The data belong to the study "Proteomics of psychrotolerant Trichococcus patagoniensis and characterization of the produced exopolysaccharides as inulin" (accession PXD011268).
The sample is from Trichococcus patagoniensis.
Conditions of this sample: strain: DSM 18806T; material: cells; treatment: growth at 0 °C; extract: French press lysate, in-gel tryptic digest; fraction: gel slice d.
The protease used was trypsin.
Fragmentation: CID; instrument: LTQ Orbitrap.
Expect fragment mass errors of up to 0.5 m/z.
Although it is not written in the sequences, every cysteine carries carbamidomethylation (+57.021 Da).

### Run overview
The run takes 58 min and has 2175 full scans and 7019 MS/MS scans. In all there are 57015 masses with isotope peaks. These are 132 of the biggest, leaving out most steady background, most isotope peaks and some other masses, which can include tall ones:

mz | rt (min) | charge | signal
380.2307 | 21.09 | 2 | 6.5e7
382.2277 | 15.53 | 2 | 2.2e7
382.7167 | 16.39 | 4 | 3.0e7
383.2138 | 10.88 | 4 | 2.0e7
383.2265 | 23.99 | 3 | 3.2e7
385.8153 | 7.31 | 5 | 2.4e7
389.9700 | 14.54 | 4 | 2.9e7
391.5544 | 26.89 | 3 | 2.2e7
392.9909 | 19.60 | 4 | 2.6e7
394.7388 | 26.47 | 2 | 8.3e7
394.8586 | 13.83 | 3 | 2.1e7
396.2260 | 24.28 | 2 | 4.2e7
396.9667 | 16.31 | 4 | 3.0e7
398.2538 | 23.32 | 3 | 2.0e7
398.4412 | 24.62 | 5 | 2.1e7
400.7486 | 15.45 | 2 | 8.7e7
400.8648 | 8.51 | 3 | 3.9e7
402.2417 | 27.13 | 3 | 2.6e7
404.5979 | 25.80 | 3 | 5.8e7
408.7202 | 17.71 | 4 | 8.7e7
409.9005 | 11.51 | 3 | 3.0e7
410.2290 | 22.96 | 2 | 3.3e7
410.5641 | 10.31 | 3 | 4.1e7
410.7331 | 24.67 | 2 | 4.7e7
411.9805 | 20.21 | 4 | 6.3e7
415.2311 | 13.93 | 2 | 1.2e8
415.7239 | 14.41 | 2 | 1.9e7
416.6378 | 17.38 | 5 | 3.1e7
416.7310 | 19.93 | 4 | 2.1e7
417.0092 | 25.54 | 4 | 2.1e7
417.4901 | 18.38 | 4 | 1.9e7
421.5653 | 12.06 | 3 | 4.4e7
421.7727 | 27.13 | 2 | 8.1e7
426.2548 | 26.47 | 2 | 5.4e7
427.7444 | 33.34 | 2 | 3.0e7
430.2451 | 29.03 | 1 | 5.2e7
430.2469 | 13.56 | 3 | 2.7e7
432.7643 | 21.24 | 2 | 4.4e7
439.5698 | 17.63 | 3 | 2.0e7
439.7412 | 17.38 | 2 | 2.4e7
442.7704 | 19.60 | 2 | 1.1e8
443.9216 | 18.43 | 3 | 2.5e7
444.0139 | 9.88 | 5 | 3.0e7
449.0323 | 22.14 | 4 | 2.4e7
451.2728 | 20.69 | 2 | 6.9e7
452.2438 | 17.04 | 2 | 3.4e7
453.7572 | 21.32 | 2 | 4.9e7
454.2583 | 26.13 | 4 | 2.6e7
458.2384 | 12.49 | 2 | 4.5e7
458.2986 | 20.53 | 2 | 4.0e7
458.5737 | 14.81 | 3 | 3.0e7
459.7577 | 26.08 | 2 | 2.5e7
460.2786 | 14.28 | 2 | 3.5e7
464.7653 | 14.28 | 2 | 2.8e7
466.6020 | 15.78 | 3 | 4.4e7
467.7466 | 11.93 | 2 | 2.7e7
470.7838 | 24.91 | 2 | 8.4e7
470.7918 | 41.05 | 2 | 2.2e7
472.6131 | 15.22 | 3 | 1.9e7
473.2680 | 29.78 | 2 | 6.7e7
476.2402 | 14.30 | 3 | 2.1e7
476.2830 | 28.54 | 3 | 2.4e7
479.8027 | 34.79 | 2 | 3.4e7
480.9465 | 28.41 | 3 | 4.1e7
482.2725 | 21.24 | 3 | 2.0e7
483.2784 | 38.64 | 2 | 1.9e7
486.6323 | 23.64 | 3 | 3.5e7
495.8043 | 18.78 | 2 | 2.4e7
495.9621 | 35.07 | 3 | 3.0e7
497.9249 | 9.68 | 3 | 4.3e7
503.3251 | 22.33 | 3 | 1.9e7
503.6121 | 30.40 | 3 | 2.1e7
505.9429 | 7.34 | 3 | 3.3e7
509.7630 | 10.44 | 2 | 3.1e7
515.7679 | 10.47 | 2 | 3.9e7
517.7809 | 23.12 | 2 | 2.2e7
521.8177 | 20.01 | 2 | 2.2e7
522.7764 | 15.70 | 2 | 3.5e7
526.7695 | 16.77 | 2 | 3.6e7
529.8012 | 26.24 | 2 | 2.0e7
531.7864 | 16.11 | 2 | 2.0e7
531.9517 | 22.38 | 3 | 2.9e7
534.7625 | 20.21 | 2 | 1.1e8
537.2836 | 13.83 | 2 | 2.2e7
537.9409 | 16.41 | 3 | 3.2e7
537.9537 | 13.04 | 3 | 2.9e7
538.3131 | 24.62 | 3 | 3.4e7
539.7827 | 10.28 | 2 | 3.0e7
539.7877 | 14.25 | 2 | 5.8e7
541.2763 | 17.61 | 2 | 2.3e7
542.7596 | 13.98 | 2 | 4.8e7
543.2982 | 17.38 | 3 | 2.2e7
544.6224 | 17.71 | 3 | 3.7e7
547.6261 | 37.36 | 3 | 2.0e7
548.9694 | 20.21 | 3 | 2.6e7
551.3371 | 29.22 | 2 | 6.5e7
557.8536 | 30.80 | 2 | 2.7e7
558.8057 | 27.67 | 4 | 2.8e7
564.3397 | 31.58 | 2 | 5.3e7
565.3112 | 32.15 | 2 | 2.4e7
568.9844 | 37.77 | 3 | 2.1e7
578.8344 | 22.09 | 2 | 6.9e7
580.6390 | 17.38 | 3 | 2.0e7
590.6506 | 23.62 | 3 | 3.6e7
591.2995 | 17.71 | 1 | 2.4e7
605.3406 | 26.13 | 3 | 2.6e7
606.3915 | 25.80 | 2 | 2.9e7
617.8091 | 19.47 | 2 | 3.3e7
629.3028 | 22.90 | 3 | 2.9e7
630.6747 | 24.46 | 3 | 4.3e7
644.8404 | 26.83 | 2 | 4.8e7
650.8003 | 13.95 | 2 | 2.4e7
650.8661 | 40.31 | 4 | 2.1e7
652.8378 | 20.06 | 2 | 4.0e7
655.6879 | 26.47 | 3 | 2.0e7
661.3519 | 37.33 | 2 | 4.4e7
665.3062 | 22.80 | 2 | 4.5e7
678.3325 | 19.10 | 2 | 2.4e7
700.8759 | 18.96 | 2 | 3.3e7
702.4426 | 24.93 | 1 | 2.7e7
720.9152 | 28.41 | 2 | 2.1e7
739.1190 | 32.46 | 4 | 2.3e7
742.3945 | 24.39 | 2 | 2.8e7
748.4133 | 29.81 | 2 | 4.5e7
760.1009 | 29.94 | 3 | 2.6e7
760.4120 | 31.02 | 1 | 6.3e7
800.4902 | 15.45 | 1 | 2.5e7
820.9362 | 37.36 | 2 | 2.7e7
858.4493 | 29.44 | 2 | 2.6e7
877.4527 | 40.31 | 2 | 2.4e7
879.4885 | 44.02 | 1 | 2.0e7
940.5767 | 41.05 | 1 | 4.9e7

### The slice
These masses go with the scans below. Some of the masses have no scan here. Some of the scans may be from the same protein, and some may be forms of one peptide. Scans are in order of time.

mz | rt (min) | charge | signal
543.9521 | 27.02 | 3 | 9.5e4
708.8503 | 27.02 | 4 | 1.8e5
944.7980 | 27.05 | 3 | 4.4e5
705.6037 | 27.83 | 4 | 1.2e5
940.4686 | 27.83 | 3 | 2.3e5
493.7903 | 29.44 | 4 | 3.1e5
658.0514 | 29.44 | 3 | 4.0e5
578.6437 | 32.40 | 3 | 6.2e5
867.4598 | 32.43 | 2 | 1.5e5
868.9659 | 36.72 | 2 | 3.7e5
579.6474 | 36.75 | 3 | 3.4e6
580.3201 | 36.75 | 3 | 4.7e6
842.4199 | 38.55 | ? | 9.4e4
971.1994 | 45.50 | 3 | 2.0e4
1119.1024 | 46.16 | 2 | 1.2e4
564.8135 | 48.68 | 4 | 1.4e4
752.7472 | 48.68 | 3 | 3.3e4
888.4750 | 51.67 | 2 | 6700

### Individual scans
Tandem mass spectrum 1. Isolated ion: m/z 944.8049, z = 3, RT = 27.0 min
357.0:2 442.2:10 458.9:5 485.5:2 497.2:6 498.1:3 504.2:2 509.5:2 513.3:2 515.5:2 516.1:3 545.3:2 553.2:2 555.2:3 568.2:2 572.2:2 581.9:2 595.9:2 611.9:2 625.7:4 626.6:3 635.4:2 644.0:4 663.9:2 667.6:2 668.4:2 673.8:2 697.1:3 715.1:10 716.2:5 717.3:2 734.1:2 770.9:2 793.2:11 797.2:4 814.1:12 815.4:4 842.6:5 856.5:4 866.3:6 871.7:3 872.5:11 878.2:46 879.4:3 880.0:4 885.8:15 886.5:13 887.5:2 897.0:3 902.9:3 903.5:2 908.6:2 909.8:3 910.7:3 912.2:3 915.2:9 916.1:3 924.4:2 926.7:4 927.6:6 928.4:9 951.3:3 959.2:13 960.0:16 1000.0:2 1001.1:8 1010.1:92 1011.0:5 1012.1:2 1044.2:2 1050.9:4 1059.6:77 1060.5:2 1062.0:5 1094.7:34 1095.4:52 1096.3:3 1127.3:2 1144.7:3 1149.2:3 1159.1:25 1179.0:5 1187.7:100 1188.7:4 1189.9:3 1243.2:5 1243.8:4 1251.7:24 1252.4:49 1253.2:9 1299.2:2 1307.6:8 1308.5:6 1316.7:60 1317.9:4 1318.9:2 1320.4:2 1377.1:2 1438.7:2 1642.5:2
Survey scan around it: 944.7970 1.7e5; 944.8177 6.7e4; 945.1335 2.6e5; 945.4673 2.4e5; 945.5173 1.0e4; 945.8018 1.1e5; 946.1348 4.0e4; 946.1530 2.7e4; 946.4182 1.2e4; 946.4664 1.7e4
Peak labels: 793.2 y15++, 842.6 y16++, 885.8 y17++, 959.2 y18++, 1010.1 y19++, 1059.6 y20++, 1095.4 y21++, 1159.1 y22++, 1187.7 y23++, 1252.4 y24++, 1316.7 y25++, 878.2 y25+++, 458.9 b4, 516.1 b5, 644.0 b6, 715.1 b7, 814.1 b8, 915.2 b9, 1001.1 y19-H2O++, 1307.6 y25-H2O++, 697.1 b7-H2O, 797.2 b8-NH3, 716.2 b7 isotope, 916.1 b9 isotope
Best hit: SLEEGQAVTFSVEEGNRGPQATNVNKA, very high, 99%

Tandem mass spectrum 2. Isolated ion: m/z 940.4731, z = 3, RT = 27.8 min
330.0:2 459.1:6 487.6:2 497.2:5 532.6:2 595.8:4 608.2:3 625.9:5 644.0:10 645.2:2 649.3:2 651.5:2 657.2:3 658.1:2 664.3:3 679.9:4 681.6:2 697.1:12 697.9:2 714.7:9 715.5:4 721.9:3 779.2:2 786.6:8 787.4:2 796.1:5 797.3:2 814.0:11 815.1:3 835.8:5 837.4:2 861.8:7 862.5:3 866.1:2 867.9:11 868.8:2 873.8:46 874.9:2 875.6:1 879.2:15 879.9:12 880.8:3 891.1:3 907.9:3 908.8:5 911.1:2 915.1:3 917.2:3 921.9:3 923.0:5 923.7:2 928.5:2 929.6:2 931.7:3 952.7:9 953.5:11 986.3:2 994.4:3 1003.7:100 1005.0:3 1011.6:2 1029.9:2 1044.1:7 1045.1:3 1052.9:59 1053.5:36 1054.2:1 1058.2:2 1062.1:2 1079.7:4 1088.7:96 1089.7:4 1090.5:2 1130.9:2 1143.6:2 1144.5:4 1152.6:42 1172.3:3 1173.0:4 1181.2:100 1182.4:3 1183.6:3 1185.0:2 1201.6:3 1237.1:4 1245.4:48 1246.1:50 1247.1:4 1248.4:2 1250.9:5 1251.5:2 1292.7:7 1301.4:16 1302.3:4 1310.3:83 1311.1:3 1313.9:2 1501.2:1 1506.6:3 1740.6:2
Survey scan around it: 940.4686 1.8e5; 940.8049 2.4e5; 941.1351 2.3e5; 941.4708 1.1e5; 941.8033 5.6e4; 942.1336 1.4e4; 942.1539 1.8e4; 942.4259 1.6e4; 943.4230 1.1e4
Peak labels: 657.2 y13++, 721.9 y14++, 835.8 y16++, 879.2 y17++, 953.5 y18++, 1003.7 y19++, 1052.9 y20++, 1088.7 y21++, 1152.6 y22++, 1181.2 y23++, 1246.1 y24++, 1310.3 y25++, 873.8 y25+++, 459.1 b4, 644.0 b6, 814.0 b8, 1248.4 b12, 1506.6 b14, 917.2 b17++, 1144.5 b22++, 1201.6 b23++, 1250.9 b24++, 697.1 b7-H2O, 796.1 b8-H2O, 867.9 y25-H2O+++ or y25-NH3+++, 645.2 b6 isotope, 697.9 b7-H2O isotope, 815.1 b8 isotope
Best hit: SLEEGQAVTFSVEEGNRGPQATNVTKA, very high, 99%

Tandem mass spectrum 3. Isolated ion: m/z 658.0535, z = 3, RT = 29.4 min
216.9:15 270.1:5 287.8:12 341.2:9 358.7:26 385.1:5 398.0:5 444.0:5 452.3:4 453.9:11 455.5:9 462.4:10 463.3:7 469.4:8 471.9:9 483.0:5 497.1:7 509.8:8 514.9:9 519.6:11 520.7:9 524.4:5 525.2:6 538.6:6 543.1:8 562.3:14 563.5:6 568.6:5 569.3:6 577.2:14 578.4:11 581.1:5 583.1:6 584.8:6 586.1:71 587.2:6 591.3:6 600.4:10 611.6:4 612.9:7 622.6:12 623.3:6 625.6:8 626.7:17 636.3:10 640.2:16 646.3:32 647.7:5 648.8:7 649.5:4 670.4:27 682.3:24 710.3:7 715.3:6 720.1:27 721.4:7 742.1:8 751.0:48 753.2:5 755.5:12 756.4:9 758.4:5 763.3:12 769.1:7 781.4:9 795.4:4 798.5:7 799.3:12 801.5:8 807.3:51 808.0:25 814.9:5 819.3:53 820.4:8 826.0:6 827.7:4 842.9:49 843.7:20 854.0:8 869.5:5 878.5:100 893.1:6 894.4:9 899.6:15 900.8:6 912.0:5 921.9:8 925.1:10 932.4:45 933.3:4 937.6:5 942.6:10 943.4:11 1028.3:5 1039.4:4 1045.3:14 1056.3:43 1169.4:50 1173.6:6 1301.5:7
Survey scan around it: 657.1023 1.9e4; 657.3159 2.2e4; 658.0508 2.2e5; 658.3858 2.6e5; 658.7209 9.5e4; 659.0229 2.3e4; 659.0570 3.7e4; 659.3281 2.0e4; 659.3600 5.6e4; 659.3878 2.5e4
Peak labels: 591.3 y5, 720.1 y6, 819.3 y7, 932.4 y8, 1045.3 y9, 1173.6 y10, 1301.5 y11, 715.3 y12++, 751.0 y13++, 807.3 y14++, 842.9 y15++, 562.3 y15+++, 878.5 y16++, 586.1 y16+++, 943.4 y17++, 216.9 b2, 287.8 b3, 471.9 b5, 543.1 b6, 799.3 b8, 577.2 b11++, 626.7 b12++, 453.9 b5-H2O, 781.4 b8-H2O, 682.3 b13-H2O++, 820.4 y7 isotope, 933.3 y8 isotope
Best hit: SEAAIAKKQLLVEELTTK, very high, 99%

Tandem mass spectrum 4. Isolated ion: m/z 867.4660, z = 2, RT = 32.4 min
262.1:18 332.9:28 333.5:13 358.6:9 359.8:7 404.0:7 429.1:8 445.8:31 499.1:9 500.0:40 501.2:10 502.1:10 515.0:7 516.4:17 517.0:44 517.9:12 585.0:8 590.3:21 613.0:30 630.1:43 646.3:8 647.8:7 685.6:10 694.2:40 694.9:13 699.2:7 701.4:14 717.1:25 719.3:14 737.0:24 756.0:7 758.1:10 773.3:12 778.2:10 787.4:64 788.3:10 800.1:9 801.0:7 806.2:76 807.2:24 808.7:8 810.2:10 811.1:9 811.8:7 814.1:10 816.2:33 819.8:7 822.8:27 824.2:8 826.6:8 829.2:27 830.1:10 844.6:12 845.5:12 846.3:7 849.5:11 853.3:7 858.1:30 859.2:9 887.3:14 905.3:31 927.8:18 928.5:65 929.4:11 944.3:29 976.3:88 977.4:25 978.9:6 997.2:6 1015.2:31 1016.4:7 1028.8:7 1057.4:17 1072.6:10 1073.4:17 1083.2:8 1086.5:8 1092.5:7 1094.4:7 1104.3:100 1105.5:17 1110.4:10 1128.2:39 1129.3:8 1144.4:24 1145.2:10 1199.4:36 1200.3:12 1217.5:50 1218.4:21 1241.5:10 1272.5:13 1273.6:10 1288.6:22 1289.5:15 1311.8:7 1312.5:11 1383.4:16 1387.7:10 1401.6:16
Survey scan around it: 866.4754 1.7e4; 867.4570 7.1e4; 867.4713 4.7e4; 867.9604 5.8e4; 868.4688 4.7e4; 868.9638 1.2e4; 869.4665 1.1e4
Peak labels: 590.3 y6, 719.3 y7, 806.2 y8, 905.3 y9, 976.3 y10, 1104.3 y11, 1217.5 y12, 1288.6 y13, 1401.6 y14, 701.4 y14++, 737.0 y15++, 810.2 y16++, 262.1 b2, 332.9 b3, 445.8 b4, 517.0 b5, 630.1 b6, 758.1 b7, 829.2 b8, 928.5 b9, 1015.2 b10, 1144.4 b11, 1272.5 b12, 694.2 b13++, 787.4 b15++, 429.1 b4-NH3, 499.1 b5-H2O, 500.0 b5-NH3, 613.0 b6-NH3, 997.2 b10-H2O, 858.1 precursor-H2O++, 501.2 b5-NH3 isotope, 517.9 b5 isotope, 807.2 y8 isotope, 830.1 b8 isotope, 929.4 b9 isotope, 977.4 y10 isotope, 1145.2 b11 isotope, 1218.4 y12 isotope, 1273.6 b12 isotope, 1289.5 y13 isotope
Best hit: NFALAIKAVSEKDGEAA, very high, 99%

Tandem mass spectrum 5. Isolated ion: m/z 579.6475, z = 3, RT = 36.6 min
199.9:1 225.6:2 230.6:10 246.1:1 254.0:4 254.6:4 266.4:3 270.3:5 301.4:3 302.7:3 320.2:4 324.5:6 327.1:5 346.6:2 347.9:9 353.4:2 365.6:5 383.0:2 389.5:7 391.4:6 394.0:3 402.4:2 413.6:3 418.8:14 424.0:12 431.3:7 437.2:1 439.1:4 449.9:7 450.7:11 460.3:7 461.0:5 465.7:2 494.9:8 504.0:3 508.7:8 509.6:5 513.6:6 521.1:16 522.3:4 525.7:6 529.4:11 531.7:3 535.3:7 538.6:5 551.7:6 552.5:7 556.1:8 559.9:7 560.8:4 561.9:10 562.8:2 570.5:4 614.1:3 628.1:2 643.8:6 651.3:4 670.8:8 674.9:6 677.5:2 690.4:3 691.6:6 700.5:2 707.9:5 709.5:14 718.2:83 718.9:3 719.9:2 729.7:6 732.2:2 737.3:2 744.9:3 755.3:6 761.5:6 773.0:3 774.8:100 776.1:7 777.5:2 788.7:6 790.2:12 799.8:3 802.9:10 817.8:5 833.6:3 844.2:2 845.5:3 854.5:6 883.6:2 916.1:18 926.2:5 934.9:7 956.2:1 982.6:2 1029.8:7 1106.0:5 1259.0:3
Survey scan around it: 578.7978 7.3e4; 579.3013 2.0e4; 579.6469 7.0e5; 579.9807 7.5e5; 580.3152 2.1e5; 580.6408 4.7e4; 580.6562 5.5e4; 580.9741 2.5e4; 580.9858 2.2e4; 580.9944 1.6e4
Peak labels: 525.7 y10++, 674.9 y13++, 450.7 y13+++, 718.2 y14++, 774.8 y15++, 845.5 b9, 709.5 y14-H2O++, 230.6 y4++ or b5++
Best hit: STISANLASVFADQGKK, high, 90%

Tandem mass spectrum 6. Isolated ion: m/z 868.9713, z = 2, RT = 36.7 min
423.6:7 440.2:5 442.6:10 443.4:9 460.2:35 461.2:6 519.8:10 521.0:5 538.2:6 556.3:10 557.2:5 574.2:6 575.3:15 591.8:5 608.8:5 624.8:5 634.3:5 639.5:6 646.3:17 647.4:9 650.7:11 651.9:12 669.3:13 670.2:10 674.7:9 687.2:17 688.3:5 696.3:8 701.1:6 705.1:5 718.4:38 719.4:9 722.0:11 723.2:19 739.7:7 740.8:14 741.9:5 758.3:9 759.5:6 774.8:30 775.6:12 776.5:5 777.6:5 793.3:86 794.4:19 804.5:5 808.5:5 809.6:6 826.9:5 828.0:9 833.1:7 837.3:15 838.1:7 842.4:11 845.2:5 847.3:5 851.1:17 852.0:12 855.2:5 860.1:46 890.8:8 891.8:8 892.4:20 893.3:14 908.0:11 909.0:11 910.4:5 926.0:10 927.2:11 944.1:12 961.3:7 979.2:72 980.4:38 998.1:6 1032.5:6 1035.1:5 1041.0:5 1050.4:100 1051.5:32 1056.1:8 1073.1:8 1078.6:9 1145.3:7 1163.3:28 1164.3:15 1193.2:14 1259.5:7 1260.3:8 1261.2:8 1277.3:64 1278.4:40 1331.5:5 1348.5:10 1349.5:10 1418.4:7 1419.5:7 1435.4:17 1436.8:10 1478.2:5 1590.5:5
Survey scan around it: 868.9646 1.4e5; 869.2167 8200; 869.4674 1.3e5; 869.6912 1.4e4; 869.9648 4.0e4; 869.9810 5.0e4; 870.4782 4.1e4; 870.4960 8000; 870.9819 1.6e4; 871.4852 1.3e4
Same neutral mass as scan 5, at another charge and at about the same time. The peaks in common include scan 5's b9, y13++, y14++ and y15++.
Peak labels: 575.3 y5, 646.3 y6, 793.3 y7, 892.4 y8, 979.2 y9, 1050.4 y10, 1163.3 y11, 1348.5 y13, 674.7 y13++, 1435.4 y14, 718.4 y14++, 774.8 y15++, 574.2 b6, 687.2 b7, 758.3 b8, 845.2 b9, 1590.5 b16, 961.3 y9-H2O, 1032.5 y10-H2O, 1331.5 y13-NH3, 669.3 b7-H2O, 927.2 b10-NH3, 460.2 y4 or b5, 1277.3 y12 or b13, 860.1 precursor-H2O++, 647.4 y6 isotope, 688.3 b7 isotope, 794.4 y7 isotope, 893.3 y8 isotope, 980.4 y9 isotope, 1051.5 y10 isotope, 1164.3 y11 isotope, 1349.5 y13 isotope
Best hit: STISANLASVFADQGKK, very high, 99%

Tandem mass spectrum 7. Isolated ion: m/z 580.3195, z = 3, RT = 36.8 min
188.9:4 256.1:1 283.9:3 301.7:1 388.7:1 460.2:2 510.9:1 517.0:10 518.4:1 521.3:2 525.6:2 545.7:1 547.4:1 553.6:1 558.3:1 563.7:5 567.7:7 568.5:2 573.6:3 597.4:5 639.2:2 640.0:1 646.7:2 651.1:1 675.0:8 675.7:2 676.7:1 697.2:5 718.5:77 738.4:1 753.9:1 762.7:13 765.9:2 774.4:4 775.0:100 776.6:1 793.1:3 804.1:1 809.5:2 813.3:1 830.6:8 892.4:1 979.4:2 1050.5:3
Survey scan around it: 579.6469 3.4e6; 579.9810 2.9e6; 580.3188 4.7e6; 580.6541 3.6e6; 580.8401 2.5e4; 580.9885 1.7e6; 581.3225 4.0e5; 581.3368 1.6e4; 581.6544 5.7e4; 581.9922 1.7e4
Peak labels: 892.4 y8, 979.4 y9, 1050.5 y10, 525.6 y10++, 675.0 y13++, 718.5 y14++, 775.0 y15++, 188.9 b2, 517.0 y15+++ or y10-H2O++
Best hit: STISANLASVFADQGKK as its M+2 isotope, very high, 99%

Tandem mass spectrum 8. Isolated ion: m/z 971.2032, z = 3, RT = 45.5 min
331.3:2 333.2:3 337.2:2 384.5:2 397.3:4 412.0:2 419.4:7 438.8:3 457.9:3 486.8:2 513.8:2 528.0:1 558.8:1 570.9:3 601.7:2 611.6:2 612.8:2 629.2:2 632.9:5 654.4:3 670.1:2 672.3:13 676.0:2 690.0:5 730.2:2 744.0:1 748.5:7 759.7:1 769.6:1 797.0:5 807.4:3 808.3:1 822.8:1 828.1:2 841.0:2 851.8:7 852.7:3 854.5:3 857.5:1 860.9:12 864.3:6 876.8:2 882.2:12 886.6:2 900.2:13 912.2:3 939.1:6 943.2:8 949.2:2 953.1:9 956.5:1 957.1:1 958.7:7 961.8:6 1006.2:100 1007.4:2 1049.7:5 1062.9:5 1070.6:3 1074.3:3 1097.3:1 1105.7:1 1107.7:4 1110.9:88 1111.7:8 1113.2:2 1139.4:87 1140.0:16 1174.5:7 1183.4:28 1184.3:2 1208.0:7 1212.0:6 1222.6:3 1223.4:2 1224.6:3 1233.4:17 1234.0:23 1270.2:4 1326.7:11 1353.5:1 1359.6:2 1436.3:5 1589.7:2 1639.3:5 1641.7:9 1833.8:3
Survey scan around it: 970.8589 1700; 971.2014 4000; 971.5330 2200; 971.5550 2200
Peak labels: 1049.7 y9, 1006.2 y18++, 1062.9 y19++, 1110.9 y20++, 1139.4 y21++, 1183.4 y22++, 860.9 y24+++, 1326.7 b25++, 900.2 y16-H2O++, 672.3 b7-H2O, 1234.0 y23++ or b23++
Best hit: LFALTSGPIPPNPSELLNSNRM(+15.99)TALIK as its M+1 isotope, moderate, 70%; or LFALTSGPIPPN(+0.98)PSELLNSNRM(+15.99)TALIK, very low, 10%; or LFALTSGPIPPNPSELLN(+0.98)SNRM(+15.99)TALIK, very low, 5%

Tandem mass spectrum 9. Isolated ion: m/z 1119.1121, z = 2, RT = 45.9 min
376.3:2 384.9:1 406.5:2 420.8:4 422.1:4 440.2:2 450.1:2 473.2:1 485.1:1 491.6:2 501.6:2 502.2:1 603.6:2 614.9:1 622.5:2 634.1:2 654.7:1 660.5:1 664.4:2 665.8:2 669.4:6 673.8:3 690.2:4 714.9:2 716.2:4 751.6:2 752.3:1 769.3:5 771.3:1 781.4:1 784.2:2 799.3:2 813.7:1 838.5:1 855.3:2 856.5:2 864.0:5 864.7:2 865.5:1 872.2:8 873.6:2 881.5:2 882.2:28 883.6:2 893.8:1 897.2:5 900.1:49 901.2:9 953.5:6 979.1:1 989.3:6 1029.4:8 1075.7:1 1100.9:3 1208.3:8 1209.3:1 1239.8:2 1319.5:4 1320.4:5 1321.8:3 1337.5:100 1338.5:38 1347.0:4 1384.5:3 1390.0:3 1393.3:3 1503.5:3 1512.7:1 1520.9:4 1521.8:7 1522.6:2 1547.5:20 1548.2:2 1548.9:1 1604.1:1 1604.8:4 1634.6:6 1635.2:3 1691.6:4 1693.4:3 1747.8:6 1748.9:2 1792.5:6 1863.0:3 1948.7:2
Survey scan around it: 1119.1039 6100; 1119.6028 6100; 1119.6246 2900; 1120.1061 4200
Peak labels: 716.2 y6, 1029.4 y9, 1337.5 y12, 669.4 y12++, 1547.5 y14, 1604.8 y15, 1691.6 y16, 953.5 y18++, 690.2 b7, 900.1 b9, 1208.3 b12, 1521.8 b15, 1634.6 b16, 1747.8 b17, 1319.5 y12-H2O, 1320.4 y12-NH3, 769.3 b8-H2O, 882.2 b9-H2O, 1503.5 b15-H2O, 872.2 a9, 901.2 b9 isotope, 1209.3 b12 isotope, 1338.5 y12 isotope, 1522.6 b15 isotope, 1748.9 b17 isotope
Best hit: LFALTSGPIPPNPSELLNSNR, very high, 99%

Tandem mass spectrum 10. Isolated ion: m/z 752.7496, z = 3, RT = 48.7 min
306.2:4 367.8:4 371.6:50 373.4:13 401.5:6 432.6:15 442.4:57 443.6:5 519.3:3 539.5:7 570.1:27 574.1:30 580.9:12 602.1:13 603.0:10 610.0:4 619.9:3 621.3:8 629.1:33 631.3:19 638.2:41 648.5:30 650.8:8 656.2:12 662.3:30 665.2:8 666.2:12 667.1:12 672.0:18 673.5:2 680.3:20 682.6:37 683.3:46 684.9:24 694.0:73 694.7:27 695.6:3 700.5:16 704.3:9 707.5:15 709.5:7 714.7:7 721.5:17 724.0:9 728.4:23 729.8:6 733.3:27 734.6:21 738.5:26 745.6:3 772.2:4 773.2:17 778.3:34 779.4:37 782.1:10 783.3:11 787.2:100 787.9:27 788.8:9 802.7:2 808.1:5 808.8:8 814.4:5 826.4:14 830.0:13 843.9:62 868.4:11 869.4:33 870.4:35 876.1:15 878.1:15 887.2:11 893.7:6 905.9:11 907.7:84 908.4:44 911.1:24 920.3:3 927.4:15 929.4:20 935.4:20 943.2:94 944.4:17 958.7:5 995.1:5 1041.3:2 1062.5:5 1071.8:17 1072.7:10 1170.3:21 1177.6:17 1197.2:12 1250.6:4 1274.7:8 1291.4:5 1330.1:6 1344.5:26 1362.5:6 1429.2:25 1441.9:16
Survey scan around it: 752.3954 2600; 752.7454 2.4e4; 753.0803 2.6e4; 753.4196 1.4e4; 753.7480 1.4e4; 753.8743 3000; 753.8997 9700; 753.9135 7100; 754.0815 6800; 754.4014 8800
Peak labels: 442.4 y4, 570.1 y5, 683.3 y6, 869.4 y8, 682.6 y18+++, 814.4 b7, 927.4 b8, 1274.7 b11, 638.2 b11++, 694.0 b12++, 787.2 b14++, 843.9 b15++, 907.7 b16++, 943.2 b17++, 1041.3 b19++, 778.3 b14-H2O++, 665.2 y12++ or y6-H2O, 443.6 y4 isotope
Best hit: LPNREGM(+15.99)LSM(+15.99)LLSVLQAPVR, very high, 99%

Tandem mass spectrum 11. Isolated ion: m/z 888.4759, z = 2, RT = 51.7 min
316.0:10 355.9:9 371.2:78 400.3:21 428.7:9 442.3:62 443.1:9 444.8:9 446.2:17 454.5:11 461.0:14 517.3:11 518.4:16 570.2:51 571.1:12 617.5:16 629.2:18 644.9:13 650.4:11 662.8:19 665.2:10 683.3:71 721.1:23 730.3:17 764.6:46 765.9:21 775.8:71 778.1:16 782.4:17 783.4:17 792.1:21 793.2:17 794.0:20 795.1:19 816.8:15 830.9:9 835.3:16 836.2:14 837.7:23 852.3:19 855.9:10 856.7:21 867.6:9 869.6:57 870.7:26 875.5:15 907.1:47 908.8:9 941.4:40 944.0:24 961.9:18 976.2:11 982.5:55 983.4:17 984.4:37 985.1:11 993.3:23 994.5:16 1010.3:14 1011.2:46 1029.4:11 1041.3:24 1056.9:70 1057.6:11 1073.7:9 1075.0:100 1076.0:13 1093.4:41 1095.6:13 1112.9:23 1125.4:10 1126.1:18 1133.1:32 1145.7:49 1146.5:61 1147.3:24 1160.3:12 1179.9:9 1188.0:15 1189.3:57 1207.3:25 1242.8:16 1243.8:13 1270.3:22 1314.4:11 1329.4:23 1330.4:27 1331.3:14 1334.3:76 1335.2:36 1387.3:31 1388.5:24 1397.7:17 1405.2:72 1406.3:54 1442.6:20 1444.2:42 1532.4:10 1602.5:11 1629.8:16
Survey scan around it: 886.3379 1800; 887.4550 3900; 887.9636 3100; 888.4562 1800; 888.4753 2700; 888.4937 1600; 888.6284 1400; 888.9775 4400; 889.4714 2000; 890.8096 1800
Against scan 10, this peptide measures about 480.29 Da lighter. Recurring here: scan 10's y4, y5, y6 and y8.
Peak labels: 371.2 y3, 442.3 y4, 570.2 y5, 683.3 y6, 782.4 y7, 869.6 y8, 982.5 y9, 1095.6 y10, 1442.6 y13, 907.1 b8, 1093.4 b10, 1629.8 y15-NH3, 316.0 b3-H2O, 571.1 y5 isotope, 870.7 y8 isotope, 983.4 y9 isotope
Best hit: EGM(+15.99)LSM(+15.99)LLSVLQAPVR, very high, 99%

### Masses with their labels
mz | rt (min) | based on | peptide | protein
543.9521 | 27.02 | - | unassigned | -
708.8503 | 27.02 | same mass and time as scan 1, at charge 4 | SLEEGQAVTFSVEEGNRGPQATNVNKA | a variant or close relative of Putative cold-shock DNA-binding protein (A0A2T5I8W5)
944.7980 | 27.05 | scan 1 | SLEEGQAVTFSVEEGNRGPQATNVNKA | a variant or close relative of Putative cold-shock DNA-binding protein (A0A2T5I8W5)
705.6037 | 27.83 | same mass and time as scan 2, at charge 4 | SLEEGQAVTFSVEEGNRGPQATNVTKA | Putative cold-shock DNA-binding protein (A0A2T5I8W5)
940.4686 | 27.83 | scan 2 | SLEEGQAVTFSVEEGNRGPQATNVTKA | Putative cold-shock DNA-binding protein (A0A2T5I8W5)
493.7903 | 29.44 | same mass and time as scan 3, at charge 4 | SEAAIAKKQLLVEELTTK | rplJ
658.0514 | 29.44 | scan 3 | SEAAIAKKQLLVEELTTK | rplJ
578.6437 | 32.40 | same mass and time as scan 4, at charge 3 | NFALAIKAVSEKDGEAA | rplJ
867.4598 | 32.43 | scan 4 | NFALAIKAVSEKDGEAA | rplJ
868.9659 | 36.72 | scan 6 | STISANLASVFADQGKK | Tyrosine-protein kinase CpsD (A0A2T5IQE0)
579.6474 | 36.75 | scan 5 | STISANLASVFADQGKK | Tyrosine-protein kinase CpsD (A0A2T5IQE0)
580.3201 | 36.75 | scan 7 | STISANLASVFADQGKK as its M+2 isotope | Tyrosine-protein kinase CpsD (A0A2T5IQE0)
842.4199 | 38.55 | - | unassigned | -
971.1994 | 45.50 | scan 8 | LFALTSGPIPPNPSELLNSNRM(+15.99)TALIK as its M+1 isotope (modification uncertain) | Tyrosine-protein kinase CpsD (A0A2T5IQE0)
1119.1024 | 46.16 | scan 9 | LFALTSGPIPPNPSELLNSNR | Tyrosine-protein kinase CpsD (A0A2T5IQE0)
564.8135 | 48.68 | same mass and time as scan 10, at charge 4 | LPNREGM(+15.99)LSM(+15.99)LLSVLQAPVR | rplJ
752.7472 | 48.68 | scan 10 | LPNREGM(+15.99)LSM(+15.99)LLSVLQAPVR | rplJ
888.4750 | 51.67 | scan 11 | EGM(+15.99)LSM(+15.99)LLSVLQAPVR | rplJ

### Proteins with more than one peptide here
- Scans 1 and 2: 2 peptides of Putative cold-shock DNA-binding protein (C8U37_13018, A0A2T5I8W5) or of its close relatives.
- Scans 3, 4, 10 and 11: 4 peptides of Large ribosomal subunit protein uL10 (rplJ, A0A2T5IJD6). These scans cover residues 2-19 and 130-166 of its 166 residues.
- Scans 5, 6, 7, 8 and 9: 3 peptides of Tyrosine-protein kinase CpsD (C8U37_102132, A0A2T5IQE0). These scans cover residues 67-83 and 131-157 of its 252 residues.